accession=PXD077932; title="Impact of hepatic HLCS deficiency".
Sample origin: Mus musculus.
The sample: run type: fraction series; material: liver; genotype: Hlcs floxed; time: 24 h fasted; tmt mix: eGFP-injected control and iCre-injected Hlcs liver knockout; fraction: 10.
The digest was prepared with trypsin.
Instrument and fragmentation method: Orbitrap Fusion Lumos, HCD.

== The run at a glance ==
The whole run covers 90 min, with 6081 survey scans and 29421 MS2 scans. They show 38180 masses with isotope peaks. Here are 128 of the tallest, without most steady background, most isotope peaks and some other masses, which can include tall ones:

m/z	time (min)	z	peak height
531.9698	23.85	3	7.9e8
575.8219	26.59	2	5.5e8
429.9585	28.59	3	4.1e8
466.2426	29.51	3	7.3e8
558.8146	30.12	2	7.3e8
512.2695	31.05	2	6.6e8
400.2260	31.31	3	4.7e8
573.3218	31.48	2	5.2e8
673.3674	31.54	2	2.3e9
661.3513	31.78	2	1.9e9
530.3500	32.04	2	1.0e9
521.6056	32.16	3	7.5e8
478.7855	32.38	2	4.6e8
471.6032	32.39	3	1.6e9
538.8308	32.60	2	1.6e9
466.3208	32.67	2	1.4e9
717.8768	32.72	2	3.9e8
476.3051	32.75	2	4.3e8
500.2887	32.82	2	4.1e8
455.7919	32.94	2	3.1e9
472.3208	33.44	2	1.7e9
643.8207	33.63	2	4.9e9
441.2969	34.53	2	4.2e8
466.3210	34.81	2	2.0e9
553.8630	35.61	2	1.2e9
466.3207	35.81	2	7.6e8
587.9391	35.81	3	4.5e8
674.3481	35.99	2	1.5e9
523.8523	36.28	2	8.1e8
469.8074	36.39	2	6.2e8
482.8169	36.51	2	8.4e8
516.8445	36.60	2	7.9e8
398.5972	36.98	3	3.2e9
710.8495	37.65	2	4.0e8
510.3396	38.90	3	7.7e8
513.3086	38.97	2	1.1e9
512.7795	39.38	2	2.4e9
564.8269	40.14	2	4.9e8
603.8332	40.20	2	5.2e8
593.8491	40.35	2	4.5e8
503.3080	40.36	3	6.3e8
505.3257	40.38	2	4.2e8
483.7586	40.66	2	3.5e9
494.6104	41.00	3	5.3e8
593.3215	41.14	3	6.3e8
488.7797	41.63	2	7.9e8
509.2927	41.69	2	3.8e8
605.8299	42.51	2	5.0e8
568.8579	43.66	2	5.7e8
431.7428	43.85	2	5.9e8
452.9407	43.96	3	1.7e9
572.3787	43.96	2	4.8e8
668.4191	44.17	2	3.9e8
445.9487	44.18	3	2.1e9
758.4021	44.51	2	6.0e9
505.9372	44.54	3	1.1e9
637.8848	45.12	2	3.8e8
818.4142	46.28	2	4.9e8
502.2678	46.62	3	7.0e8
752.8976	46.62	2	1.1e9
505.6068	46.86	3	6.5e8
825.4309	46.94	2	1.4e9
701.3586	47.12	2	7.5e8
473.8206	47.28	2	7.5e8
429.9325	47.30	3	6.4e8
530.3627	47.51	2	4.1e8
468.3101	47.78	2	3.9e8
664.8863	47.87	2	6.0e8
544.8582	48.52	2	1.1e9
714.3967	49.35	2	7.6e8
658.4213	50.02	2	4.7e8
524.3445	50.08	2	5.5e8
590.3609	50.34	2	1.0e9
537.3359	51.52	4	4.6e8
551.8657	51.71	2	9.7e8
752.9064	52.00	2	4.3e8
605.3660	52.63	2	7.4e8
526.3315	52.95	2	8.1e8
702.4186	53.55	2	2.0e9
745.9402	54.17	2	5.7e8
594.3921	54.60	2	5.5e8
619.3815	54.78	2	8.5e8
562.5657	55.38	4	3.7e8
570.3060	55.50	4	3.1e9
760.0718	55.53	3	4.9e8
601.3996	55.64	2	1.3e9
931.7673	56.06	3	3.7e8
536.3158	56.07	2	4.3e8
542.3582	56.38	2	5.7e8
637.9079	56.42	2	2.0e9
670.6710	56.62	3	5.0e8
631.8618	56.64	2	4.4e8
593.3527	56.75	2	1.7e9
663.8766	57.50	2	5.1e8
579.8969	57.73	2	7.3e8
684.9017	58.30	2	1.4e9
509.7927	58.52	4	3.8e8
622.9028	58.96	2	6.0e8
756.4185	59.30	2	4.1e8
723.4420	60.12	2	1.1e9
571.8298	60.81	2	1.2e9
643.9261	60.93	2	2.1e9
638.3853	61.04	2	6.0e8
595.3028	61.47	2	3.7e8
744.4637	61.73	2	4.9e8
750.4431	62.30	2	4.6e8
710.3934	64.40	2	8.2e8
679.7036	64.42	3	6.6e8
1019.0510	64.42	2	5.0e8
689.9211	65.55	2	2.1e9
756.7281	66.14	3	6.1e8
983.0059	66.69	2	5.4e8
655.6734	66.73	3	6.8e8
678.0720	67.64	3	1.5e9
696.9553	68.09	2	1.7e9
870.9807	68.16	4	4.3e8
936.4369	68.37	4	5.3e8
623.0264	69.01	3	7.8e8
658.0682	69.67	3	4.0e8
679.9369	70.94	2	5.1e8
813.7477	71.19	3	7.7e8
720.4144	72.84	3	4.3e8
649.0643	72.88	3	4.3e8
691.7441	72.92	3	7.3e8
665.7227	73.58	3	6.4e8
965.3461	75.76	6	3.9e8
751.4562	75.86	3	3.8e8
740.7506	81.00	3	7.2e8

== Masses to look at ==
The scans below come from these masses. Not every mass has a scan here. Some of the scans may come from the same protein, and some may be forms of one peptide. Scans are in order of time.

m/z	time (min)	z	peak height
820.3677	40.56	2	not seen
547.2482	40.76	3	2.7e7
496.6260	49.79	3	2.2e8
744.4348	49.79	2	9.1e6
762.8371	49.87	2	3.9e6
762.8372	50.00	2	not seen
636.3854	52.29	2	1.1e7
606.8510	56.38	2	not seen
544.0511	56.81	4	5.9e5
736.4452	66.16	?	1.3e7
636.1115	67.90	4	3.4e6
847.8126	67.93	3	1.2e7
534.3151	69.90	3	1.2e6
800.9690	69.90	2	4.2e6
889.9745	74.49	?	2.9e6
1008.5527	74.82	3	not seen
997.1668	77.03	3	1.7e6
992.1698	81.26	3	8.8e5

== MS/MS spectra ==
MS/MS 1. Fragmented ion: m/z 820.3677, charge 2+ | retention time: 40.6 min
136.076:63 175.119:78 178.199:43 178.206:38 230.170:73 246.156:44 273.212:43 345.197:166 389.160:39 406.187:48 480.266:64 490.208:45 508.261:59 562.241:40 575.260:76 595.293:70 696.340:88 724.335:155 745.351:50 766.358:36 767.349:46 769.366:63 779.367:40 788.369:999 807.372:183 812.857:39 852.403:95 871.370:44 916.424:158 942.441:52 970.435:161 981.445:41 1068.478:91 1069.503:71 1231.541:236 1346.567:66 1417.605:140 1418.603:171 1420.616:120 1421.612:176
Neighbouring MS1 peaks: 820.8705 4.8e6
Peak identities: y_1 +R = 175.119; y_2 +A = 246.156; y_3 +C[Carbamidomethyl] = 406.187; y_6 +YVT = 769.366; b_1 +[TMT6plex]-D = 345.197; b_2 +Y = 508.261; b_3 +S = 595.293; b_4 +E = 724.335; b_5 +M[Oxidation] = 871.370; y_3-NH3 = 389.160; y_4-NH3 = 490.208; y_7-CH4SO = 852.403; y_8-CH4SO = 981.445; y_9-CH4SO = 1068.478; y_10-CH4SO = 1231.541; b_5-CH4SO = 807.372; b_6-CH4SO = 970.435; b_7-CH4SO = 1069.503; a_2 = 480.266; a_4 = 696.340; p-CH4SO++ = 788.369; Y immonium = 136.076; intact tag = 230.170
Candidate: [TMT6plex]-DYSEM[Oxidation]YVTC[Carbamidomethyl]AR
Assignment confidence: 99%
From: Regucalcin (Rgn, Q64374)

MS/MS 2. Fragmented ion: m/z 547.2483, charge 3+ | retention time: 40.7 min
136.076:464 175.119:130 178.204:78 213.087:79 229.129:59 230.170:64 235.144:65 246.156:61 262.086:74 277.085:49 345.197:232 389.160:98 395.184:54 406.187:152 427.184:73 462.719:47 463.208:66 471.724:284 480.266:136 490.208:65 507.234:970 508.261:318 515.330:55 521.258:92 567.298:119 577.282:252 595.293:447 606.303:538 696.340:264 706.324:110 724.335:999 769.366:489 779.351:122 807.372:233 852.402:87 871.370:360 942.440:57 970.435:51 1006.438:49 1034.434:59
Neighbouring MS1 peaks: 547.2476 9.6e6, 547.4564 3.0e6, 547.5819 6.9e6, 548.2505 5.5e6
Same neutral mass as scan 1, in a different charge state and at about the same time. The peaks in common include that scan's b_2, b_3, b_4, b_5, y_1, y_2, y_3 and y_6.
Peak identities: y_1 +R = 175.119; y_2 +A = 246.156; y_3 +C[Carbamidomethyl] = 406.187; y_4 +T = 507.234; y_5 +V = 606.303; y_6 +Y = 769.366; b_1 +[TMT6plex]-D = 345.197; b_2 +Y = 508.261; b_3 +S = 595.293; b_4 +E = 724.335; b_5 +M[Oxidation] = 871.370; b_6 +Y = 1034.434; y_2-NH3 = 229.129; y_3-NH3 = 389.160; y_4-NH3 = 490.208; y_7-CH4SO = 852.402; b_3-H2O = 577.282; b_4-H2O = 706.324; b_5-CH4SO = 807.372; b_6-CH4SO = 970.435; a_2 = 480.266; a_3 = 567.298; a_4 = 696.340; a_6 = 1006.438; int TC[Carbamidomethyl] = 262.086; int EM[Oxidation] = 277.085; Y immonium = 136.076; intact tag = 230.170
Candidate: [TMT6plex]-DYSEM[Oxidation]YVTC[Carbamidomethyl]AR
Assignment confidence: 99%
From: Regucalcin (Rgn, Q64374)

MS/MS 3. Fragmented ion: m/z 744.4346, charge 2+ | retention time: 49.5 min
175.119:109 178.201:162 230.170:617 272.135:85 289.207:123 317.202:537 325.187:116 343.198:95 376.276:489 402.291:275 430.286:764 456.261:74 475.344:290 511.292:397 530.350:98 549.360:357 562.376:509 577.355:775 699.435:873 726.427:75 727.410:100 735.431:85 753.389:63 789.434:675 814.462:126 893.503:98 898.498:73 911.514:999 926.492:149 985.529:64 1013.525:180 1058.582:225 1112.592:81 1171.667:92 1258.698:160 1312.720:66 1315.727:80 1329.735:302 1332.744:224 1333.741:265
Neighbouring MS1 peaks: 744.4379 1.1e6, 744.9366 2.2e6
Peak identities: y_1 +K[TMT6plex] = 376.276; y_2 +V = 475.344; y_3 +S = 562.376; y_4 +H = 699.435; y_5 +D = 814.462; y_6 +P = 911.514; y_6++ = 456.261; y_7 +F = 1058.582; y_8 +L = 1171.667; b_1 +[TMT6plex]-S = 317.202; b_2 +L = 430.286; b_3 +F = 577.355; b_5 +PD = 789.434; b_6 +H = 926.492; b_7 +S = 1013.525; b_8 +V = 1112.592; y_6-H2O = 893.503; a_1 = 289.207; a_2 = 402.291; a_3 = 549.360; a_6 = 898.498; a_7 = 985.529; p-H2O++ = 735.431; intact tag = 230.170
Candidate: [TMT6plex]-SLFPDHSVK[TMT6plex]
Assignment confidence: 99%
From: Regucalcin (Rgn, Q64374)

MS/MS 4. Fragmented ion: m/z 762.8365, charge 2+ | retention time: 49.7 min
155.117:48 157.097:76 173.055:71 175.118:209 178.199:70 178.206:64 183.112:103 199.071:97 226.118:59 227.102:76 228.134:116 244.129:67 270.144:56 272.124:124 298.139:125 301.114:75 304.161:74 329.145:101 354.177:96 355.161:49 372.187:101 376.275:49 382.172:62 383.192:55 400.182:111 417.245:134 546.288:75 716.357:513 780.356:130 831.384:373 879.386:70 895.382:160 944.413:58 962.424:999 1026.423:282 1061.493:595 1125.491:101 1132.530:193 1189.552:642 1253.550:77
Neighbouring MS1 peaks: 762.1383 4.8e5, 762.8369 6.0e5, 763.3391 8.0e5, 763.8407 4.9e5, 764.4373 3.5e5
Peak identities: y_1 +R = 175.118; y_2 +E = 304.161; y_3 +L = 417.245; y_4 +E = 546.288; y_6 +SM[Oxidation] = 780.356; y_7 +D = 895.382; y_8 +M = 1026.423; y_9 +V = 1125.491; y_11 +GA = 1253.550; b_2 +DG = 173.055; b_3 +V = 272.124; b_4 +G = 329.145; b_5 +A = 400.182; y_6-CH4SO = 716.357; y_7-CH4SO = 831.384; y_8-CH4SO = 962.424; y_9-CH4SO = 1061.493; y_10-CH4SO = 1132.530; y_11-CH4SO = 1189.552; b_5-H2O = 382.172; a_3 = 244.129; a_5 = 372.187; int VGA = 228.134
Candidate: DGVGAVMDSM[Oxidation]ELER
Assignment confidence: 98%
From: Elongation factor G, mitochondrial (Gfm1, Q8K0D5)

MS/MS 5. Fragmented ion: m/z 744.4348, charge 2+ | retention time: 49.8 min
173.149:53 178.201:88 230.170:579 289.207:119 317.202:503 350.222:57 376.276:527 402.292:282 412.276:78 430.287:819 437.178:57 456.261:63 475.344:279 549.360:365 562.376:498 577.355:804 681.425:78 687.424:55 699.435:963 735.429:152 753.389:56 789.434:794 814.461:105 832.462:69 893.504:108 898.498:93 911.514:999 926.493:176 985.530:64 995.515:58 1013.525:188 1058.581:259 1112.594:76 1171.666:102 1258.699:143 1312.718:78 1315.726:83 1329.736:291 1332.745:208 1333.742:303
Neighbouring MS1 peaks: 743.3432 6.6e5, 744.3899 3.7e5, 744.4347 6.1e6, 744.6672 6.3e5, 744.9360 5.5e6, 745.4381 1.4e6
Same precursor as scan 3 and at about the same time. Shared peaks include scan 3's y_2, y_3, y_4, y_5, y_6, y_6++, y_7 and y_8.
Peak identities: y_1 +K[TMT6plex] = 376.276; y_2 +V = 475.344; y_3 +S = 562.376; y_4 +H = 699.435; y_4++ = 350.222; y_5 +D = 814.461; y_6 +P = 911.514; y_6++ = 456.261; y_7 +F = 1058.581; y_8 +L = 1171.666; b_1 +[TMT6plex]-S = 317.202; b_2 +L = 430.287; b_3 +F = 577.355; b_5 +PD = 789.434; b_6 +H = 926.493; b_7 +S = 1013.525; b_8 +V = 1112.594; y_4-H2O = 681.425; y_6-H2O = 893.504; b_2-H2O = 412.276; b_7-H2O = 995.515; a_1 = 289.207; a_2 = 402.292; a_3 = 549.360; a_6 = 898.498; a_7 = 985.530; p-H2O++ = 735.429; int PDHS = 437.178; intact tag = 230.170
Candidate: [TMT6plex]-SLFPDHSVK[TMT6plex]
Assignment confidence: 99%
From: Regucalcin (Rgn, Q64374)

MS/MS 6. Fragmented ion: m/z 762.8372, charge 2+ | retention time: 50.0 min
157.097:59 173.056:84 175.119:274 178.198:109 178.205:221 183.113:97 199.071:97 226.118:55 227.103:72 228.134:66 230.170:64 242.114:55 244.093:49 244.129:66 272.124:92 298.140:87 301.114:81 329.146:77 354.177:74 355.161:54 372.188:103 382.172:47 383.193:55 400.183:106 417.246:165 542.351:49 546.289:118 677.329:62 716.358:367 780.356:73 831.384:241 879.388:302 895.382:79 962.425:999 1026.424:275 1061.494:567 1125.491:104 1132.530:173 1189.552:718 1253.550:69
The same precursor as scan 4 and at about the same time. A modification may sit on another residue here, which would move the fragments between the two sites. Shared peaks include that scan's b_4, b_5, y_1, y_3, y_4, y_8, y_9 and y_11.
Peak identities: y_1 +R = 175.119; y_3 +LE = 417.246; y_4 +E = 546.289; y_5 +M = 677.329; y_7 +DS = 879.388; y_8 +M[Oxidation] = 1026.424; y_9 +V = 1125.491; y_11 +GA = 1253.550; b_2 +DG = 173.056; b_3 +V = 272.124; b_4 +G = 329.146; b_5 +A = 400.183; y_8-CH4SO = 962.425; y_9-CH4SO = 1061.494; y_10-CH4SO = 1132.530; y_11-CH4SO = 1189.552; b_5-H2O = 382.172; a_3 = 244.129; a_5 = 372.188; int VGA = 228.134
Candidate: DGVGAVM[Oxidation]DSMELER
Assignment confidence: 80%
Not ruled out: DGVGAVMDSM[Oxidation]ELER (prob. 15%)
The site of the modification is ambiguous.
From: Elongation factor G, mitochondrial (Gfm1, Q8K0D5)

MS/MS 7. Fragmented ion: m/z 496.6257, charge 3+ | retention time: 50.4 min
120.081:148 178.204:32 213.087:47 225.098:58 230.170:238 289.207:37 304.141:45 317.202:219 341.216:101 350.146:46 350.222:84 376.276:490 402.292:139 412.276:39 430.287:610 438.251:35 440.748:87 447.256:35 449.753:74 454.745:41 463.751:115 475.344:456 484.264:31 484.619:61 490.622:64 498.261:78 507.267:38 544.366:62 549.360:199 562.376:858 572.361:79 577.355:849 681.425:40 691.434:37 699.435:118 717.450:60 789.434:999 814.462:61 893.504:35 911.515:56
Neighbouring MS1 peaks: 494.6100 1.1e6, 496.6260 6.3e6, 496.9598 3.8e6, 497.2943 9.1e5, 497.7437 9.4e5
Same neutral mass as scan 5, at another charge. Shared peaks include scan 5's b_5, y_1, y_2, y_3, y_4, y_4++, y_5 and y_6.
Peak identities: y_1 +K[TMT6plex] = 376.276; y_2 +V = 475.344; y_3 +S = 562.376; y_4 +H = 699.435; y_4++ = 350.222; y_5 +D = 814.462; y_6 +P = 911.515; b_1 +[TMT6plex]-S = 317.202; b_2 +L = 430.287; b_3 +F = 577.355; b_5 +PD = 789.434; b_6++ +H = 463.751; b_7++ +S = 507.267; y_3-H2O = 544.366; y_4-H2O = 681.425; y_4-H2O++ = 341.216; y_6-H2O = 893.504; y_6-H2O++ = 447.256; b_2-H2O = 412.276; b_6-H2O++ = 454.745; b_7-H2O++ = 498.261; a_1 = 289.207; a_2 = 402.292; a_3 = 549.360; p-H2O+++ = 490.622; int PD = 213.087; int HS = 225.098; int PDH = 350.146; F immonium = 120.081; intact tag = 230.170
Candidate: [TMT6plex]-SLFPDHSVK[TMT6plex]
Assignment confidence: 99%
From: Regucalcin (Rgn, Q64374)

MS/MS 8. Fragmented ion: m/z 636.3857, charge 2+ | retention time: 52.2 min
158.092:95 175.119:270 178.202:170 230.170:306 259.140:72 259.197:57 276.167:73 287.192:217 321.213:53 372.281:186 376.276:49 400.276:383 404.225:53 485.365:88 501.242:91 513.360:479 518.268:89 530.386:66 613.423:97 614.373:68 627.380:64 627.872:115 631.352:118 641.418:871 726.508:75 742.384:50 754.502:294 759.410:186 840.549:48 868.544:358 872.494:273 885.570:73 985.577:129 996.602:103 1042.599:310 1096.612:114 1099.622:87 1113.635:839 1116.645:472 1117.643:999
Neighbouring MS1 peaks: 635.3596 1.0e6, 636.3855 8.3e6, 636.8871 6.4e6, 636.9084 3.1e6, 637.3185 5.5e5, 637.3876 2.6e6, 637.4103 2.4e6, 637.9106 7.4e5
Peak identities: y_1 +R = 175.119; y_2 +T = 276.167; y_3 +Q = 404.225; y_4 +N = 518.268; y_5 +L = 631.352; y_6 +Q = 759.410; y_7 +L = 872.494; y_8 +L = 985.577; b_1 +[TMT6plex]-G = 287.192; b_2 +L = 400.276; b_3 +L = 513.360; b_4 +Q = 641.418; b_5 +L = 754.502; b_6 +N = 868.544; b_7 +Q = 996.602; y_1-NH3 = 158.092; y_2-NH3 = 259.140; y_4-NH3 = 501.242; y_6-NH3 = 742.384; a_1 = 259.197; a_2 = 372.281; a_3 = 485.365; a_4 = 613.423; a_5 = 726.508; a_6 = 840.549; p-H2O++ = 627.380; p-NH3++ = 627.872; intact tag = 230.170
Candidate: [TMT6plex]-GLLQLNQTR
Assignment confidence: 99%
From: Trans-L-3-hydroxyproline dehydratase (L3hypdh, Q9CXA2)

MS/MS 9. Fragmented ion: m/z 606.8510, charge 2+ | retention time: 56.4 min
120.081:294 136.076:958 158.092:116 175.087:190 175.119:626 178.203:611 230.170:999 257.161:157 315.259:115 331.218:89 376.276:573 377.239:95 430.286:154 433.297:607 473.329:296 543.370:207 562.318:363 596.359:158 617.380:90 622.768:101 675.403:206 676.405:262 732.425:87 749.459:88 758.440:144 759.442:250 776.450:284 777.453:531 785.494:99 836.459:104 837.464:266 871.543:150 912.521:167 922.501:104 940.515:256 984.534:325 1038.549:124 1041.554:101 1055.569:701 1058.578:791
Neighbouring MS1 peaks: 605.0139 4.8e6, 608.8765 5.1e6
Peak identities: y_1 +R = 175.119; y_7 = 836.459; b_1 +[TMT6plex]-F = 377.239; b_3 +GQ = 562.318; b_4 +L = 675.403; b_5 +T = 776.450; y_1-NH3 = 158.092; y_2-NH3 = 257.161; b_5-H2O = 758.440; F immonium = 120.081; Y immonium = 136.076; intact tag = 230.170
Candidate: [TMT6plex]-FGQLTYVR
Assignment confidence: 99%
From: Elongation factor G, mitochondrial (Gfm1, Q8K0D5)

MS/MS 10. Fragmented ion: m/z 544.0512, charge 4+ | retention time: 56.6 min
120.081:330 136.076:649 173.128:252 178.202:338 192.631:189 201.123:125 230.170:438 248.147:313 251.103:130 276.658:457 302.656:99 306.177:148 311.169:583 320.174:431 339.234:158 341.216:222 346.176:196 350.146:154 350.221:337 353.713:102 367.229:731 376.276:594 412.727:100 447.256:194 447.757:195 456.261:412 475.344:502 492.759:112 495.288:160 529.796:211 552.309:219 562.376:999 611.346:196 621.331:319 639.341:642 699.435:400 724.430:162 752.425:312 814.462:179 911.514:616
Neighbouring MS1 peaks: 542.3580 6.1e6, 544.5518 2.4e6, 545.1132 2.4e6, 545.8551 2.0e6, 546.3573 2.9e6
Compared with scan 7, the neutral mass is about 685.32 Da heavier. Shared peaks include scan 7's y_1, y_2, y_3, y_4, y_4++, y_5 and y_6.
Peak identities: y_1 +K[TMT6plex] = 376.276; y_2 +V = 475.344; y_3 +S = 562.376; y_4 +H = 699.435; y_4++ = 350.221; y_5 +D = 814.462; y_6 +P = 911.514; y_6++ = 456.261; y_7++ +F = 529.796; b_1 +[TMT6plex]-H = 367.229; b_2 +Q = 495.288; b_2++ = 248.147; b_3 +G = 552.309; b_3++ = 276.658; b_4 +S = 639.341; b_4++ = 320.174; b_5 +L = 752.425; y_4-H2O++ = 341.216; y_6-H2O++ = 447.256; b_4-H2O = 621.331; b_4-H2O++ = 311.169; b_7-H2O++ = 492.759; a_1 = 339.234; a_4 = 611.346; a_5 = 724.430; int SL-CO = 173.128; int SL = 201.123; int YS = 251.103; int PDH = 350.146; F immonium = 120.081; Y immonium = 136.076; intact tag = 230.170; y_6-H2O++ 13C = 447.757
Candidate: [TMT6plex]-HQGSLYSLFPDHSVK[TMT6plex]
Assignment confidence: 99%
From: Regucalcin (Rgn, Q64374)

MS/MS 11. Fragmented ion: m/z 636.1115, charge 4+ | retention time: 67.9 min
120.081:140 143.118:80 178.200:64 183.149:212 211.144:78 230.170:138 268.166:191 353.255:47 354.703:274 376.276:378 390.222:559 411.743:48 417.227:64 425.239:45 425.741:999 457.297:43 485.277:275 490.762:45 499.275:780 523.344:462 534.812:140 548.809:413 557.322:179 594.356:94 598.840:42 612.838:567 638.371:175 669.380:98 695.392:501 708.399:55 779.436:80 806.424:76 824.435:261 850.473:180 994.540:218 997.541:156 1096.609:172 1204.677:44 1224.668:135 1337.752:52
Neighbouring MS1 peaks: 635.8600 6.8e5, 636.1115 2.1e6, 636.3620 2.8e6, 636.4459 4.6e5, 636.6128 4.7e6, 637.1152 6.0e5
Peak identities: y_1 +K[TMT6plex] = 376.276; y_2 +F = 523.344; y_3 +D = 638.371; y_4 +G = 695.392; y_5 +E = 824.435; y_7 +GL = 994.540; y_9 +PI = 1204.677; b_2 +[TMT6plex]-LN = 457.297; b_3 +H = 594.356; b_4 +N = 708.399; b_4++ = 354.703; b_5 +A = 779.436; b_5++ = 390.222; b_6 +A = 850.473; b_6++ = 425.741; b_7 +F = 997.541; b_7++ = 499.275; b_8 +V = 1096.609; b_8++ = 548.809; b_9 +Q = 1224.668; b_9++ = 612.838; b_10 +I = 1337.752; b_10++ = 669.380; y_5-H2O = 806.424; b_6-NH3++ = 417.227; b_7-NH3++ = 490.762; int IP-CO = 183.149; int IP = 211.144; int PIG = 268.166; F immonium = 120.081; intact tag = 230.170
Candidate: [TMT6plex]-LNHNAAFVQIPIGLEGDFK[TMT6plex]
Assignment confidence: 99%
From: Elongation factor G, mitochondrial (Gfm1, Q8K0D5)

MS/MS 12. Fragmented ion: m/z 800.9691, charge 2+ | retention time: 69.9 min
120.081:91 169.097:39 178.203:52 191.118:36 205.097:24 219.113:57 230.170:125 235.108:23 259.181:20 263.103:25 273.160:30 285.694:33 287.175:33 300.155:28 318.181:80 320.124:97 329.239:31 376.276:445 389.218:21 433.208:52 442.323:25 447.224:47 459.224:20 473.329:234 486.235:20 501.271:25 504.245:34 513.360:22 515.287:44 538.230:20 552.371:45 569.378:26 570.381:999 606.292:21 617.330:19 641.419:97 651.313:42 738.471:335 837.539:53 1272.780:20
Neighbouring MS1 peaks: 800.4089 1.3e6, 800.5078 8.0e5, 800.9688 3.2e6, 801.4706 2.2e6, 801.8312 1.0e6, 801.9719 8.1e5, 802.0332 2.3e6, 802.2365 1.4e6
Peak identities: y_1 +K[TMT6plex] = 376.276; y_2 +P = 473.329; y_3 +P = 570.381; y_4 +A = 641.419; y_5 +P = 738.471; y_6 +V = 837.539; b_2 +FA = 219.113; b_4 +LD = 447.224; b_6 +FG = 651.313; y_3-H2O = 552.371; a_2 = 191.118; int PA = 169.097; int FG = 205.097; int DF-CO = 235.108; int DF = 263.103; int ALD = 300.155; int FGL = 318.181; int DFG = 320.124; int LDFG = 433.208; F immonium = 120.081; intact tag = 230.170
Candidate: FALDFGLVPAPPK[TMT6plex]
Assignment confidence: 95%
From: Trans-L-3-hydroxyproline dehydratase (L3hypdh, Q9CXA2)

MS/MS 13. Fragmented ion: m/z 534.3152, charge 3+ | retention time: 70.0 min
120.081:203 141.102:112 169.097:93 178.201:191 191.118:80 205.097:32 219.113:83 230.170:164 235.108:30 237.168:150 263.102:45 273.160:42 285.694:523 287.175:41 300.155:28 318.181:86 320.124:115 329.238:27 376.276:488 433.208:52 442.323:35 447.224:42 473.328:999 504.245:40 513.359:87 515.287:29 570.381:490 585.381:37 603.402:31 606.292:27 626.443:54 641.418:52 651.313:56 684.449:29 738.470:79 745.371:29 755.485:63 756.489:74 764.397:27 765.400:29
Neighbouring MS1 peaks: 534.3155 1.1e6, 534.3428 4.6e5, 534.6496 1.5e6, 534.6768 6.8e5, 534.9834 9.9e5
The same neutral mass as scan 12, in a different charge state and at about the same time. The peaks in common include that scan's b_2, b_4, b_6, y_1, y_2, y_3, y_4 and y_5.
Peak identities: y_1 +K[TMT6plex] = 376.276; y_2 +P = 473.328; y_2++ = 237.168; y_3 +P = 570.381; y_3++ = 285.694; y_4 +A = 641.418; y_5 +P = 738.470; b_2 +FA = 219.113; b_4 +LD = 447.224; b_6 +FG = 651.313; b_7 +L = 764.397; a_2 = 191.118; int PA-CO = 141.102; int PA = 169.097; int FG = 205.097; int DF-CO = 235.108; int DF = 263.102; int ALD = 300.155; int FGL = 318.181; int DFG = 320.124; int LDFG = 433.208; F immonium = 120.081; intact tag = 230.170
Candidate: FALDFGLVPAPPK[TMT6plex]
Assignment confidence: 99%
From: Trans-L-3-hydroxyproline dehydratase (L3hypdh, Q9CXA2)

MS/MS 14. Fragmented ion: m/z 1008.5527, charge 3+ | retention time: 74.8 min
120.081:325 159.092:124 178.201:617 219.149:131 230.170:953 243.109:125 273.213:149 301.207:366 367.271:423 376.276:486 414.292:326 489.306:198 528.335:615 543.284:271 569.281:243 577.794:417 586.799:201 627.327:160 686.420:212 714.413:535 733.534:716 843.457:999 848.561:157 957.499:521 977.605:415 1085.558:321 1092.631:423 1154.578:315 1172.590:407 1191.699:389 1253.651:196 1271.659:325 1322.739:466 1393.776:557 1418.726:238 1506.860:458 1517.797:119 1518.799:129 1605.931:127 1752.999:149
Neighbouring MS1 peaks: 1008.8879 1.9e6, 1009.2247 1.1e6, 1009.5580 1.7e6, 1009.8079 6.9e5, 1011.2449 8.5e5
Peak identities: y_1 +K[TMT6plex] = 376.276; y_2 +K[TMT6plex] = 733.534; y_2++ = 367.271; y_3 +D = 848.561; y_4 +E = 977.605; y_4++ = 489.306; y_5 +D = 1092.631; y_6 +V = 1191.699; y_7 +M = 1322.739; y_8 +A = 1393.776; y_9 +L = 1506.860; y_10 +V = 1605.931; y_11 +F = 1752.999; b_1 +[TMT6plex]-A = 301.207; b_2 +L = 414.292; b_3 +N = 528.335; b_4 +W = 714.413; b_5 +E = 843.457; b_6 +N = 957.499; b_7 +Q = 1085.558; b_8 +S = 1172.590; b_9 +V = 1271.659; b_10 +F = 1418.726; b_11 +V = 1517.797; b_8-H2O = 1154.578; b_9-H2O = 1253.651; a_1 = 273.213; a_4 = 686.420; int NQ = 243.109; F immonium = 120.081; W immonium = 159.092; intact tag = 230.170; b_11 13C = 1518.799
Candidate: [TMT6plex]-ALNWENQSVFVLAMVDEDK[TMT6plex]K[TMT6plex]
Assignment confidence: 99%
From: Regucalcin (Rgn, Q64374)

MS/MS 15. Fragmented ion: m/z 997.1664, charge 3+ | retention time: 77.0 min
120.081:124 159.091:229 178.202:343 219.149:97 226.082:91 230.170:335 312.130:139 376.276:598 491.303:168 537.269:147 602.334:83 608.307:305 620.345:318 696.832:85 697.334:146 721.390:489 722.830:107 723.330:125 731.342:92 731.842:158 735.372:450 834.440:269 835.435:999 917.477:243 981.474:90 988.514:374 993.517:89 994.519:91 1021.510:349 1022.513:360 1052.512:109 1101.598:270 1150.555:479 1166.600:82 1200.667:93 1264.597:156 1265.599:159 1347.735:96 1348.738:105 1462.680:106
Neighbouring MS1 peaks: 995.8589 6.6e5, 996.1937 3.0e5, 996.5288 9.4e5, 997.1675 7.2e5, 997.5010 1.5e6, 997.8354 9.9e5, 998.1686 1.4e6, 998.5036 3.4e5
Peak identities: y_1 +K[TMT6plex] = 376.276; y_2 +D = 491.303; y_3 +E = 620.345; y_4 +D = 735.372; y_5 +V = 834.440; y_6 +M[Oxidation] = 981.474; y_7 +A = 1052.512; b_2 +[TMT6plex]-FC[Carbamidomethyl] = 537.269; b_3 +A = 608.307; b_4 +L = 721.390; b_5 +N = 835.435; b_6 +W = 1021.510; b_7 +E = 1150.555; b_8 +N = 1264.597; y_3-H2O = 602.334; y_6-CH4SO = 917.477; y_7-CH4SO = 988.514; y_8-CH4SO = 1101.598; y_9-CH4SO = 1200.667; y_10-CH4SO = 1347.735; a_6 = 993.517; F immonium = 120.081; W immonium = 159.091; intact tag = 230.170; a_6 13C = 994.519; b_6 13C = 1022.513; b_8 13C = 1265.599; y_10-CH4SO 13C = 1348.738
Candidate: [TMT6plex]-FC[Carbamidomethyl]ALNWENQSVFVLAM[Oxidation]VDEDK[TMT6plex]
Assignment confidence: 99%
From: Regucalcin (Rgn, Q64374)

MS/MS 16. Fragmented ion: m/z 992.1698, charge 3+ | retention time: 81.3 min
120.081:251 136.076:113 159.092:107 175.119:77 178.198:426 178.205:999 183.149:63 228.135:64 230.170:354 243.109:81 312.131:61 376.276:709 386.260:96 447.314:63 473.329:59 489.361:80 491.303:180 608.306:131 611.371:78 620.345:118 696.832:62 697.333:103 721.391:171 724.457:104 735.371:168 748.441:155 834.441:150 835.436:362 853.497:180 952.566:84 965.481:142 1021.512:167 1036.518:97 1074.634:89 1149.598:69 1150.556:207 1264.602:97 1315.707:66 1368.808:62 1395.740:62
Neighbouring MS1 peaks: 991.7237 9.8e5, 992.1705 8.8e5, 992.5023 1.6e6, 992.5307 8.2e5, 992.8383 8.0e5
Peak identities: y_1 +K[TMT6plex] = 376.276; y_2 +D = 491.303; y_3 +E = 620.345; y_4 +D = 735.371; y_5 +V = 834.441; y_6 +M = 965.481; y_7 +A = 1036.518; y_8 +L = 1149.598; y_10 +FV = 1395.740; b_3 +[TMT6plex]-FC[Carbamidomethyl]A = 608.306; b_4 +L = 721.391; b_5 +N = 835.436; b_6 +W = 1021.512; b_7 +E = 1150.556; b_8 +N = 1264.602; int LN = 228.135; int NQ = 243.109; F immonium = 120.081; W immonium = 159.092; intact tag = 230.170
Candidate: [TMT6plex]-FC[Carbamidomethyl]ALNWENQSVFVLAMVDEDK[TMT6plex] as its M+1 isotope
Assignment confidence: 99%
From: Regucalcin (Rgn, Q64374)

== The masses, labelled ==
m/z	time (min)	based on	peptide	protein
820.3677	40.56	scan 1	[TMT6plex]-DYSEM[Oxidation]YVTC[Carbamidomethyl]AR	Rgn
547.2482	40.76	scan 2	[TMT6plex]-DYSEM[Oxidation]YVTC[Carbamidomethyl]AR	Rgn
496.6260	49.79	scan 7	[TMT6plex]-SLFPDHSVK[TMT6plex]	Rgn
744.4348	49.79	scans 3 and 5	[TMT6plex]-SLFPDHSVK[TMT6plex]	Rgn
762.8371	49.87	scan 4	DGVGAVMDSM[Oxidation]ELER	Gfm1
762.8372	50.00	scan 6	DGVGAVM[Oxidation]DSMELER (site uncertain)	Gfm1
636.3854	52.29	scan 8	[TMT6plex]-GLLQLNQTR	L3hypdh
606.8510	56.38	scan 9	[TMT6plex]-FGQLTYVR	Gfm1
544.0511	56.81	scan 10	[TMT6plex]-HQGSLYSLFPDHSVK[TMT6plex]	Rgn
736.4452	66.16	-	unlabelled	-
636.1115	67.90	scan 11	[TMT6plex]-LNHNAAFVQIPIGLEGDFK[TMT6plex]	Gfm1
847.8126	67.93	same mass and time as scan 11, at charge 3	[TMT6plex]-LNHNAAFVQIPIGLEGDFK[TMT6plex]	Gfm1
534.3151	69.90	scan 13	FALDFGLVPAPPK[TMT6plex]	L3hypdh
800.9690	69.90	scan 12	FALDFGLVPAPPK[TMT6plex]	L3hypdh
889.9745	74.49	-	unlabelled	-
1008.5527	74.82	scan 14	[TMT6plex]-ALNWENQSVFVLAMVDEDK[TMT6plex]K[TMT6plex]	Rgn
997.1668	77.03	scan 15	[TMT6plex]-FC[Carbamidomethyl]ALNWENQSVFVLAM[Oxidation]VDEDK[TMT6plex]	Rgn
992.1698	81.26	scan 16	[TMT6plex]-FC[Carbamidomethyl]ALNWENQSVFVLAMVDEDK[TMT6plex] as its M+1 isotope	Rgn

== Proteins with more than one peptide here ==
- Scans 1, 2, 3, 5, 7, 10, 14, 15 and 16: 5 peptides of Regucalcin (Rgn, Q64374). These scans cover residues 77-98, 130-144 and 254-264 of its 299 residues.
- Scans 4, 6, 9 and 11: 3 peptides of Elongation factor G, mitochondrial (Gfm1, Q8K0D5). These scans cover residues 84-97, 195-213 and 365-372 of its 751 residues.
- Scans 8, 12 and 13: 2 peptides of Trans-L-3-hydroxyproline dehydratase (L3hypdh, Q9CXA2). These scans cover residues 114-126 and 288-296 of its 354 residues.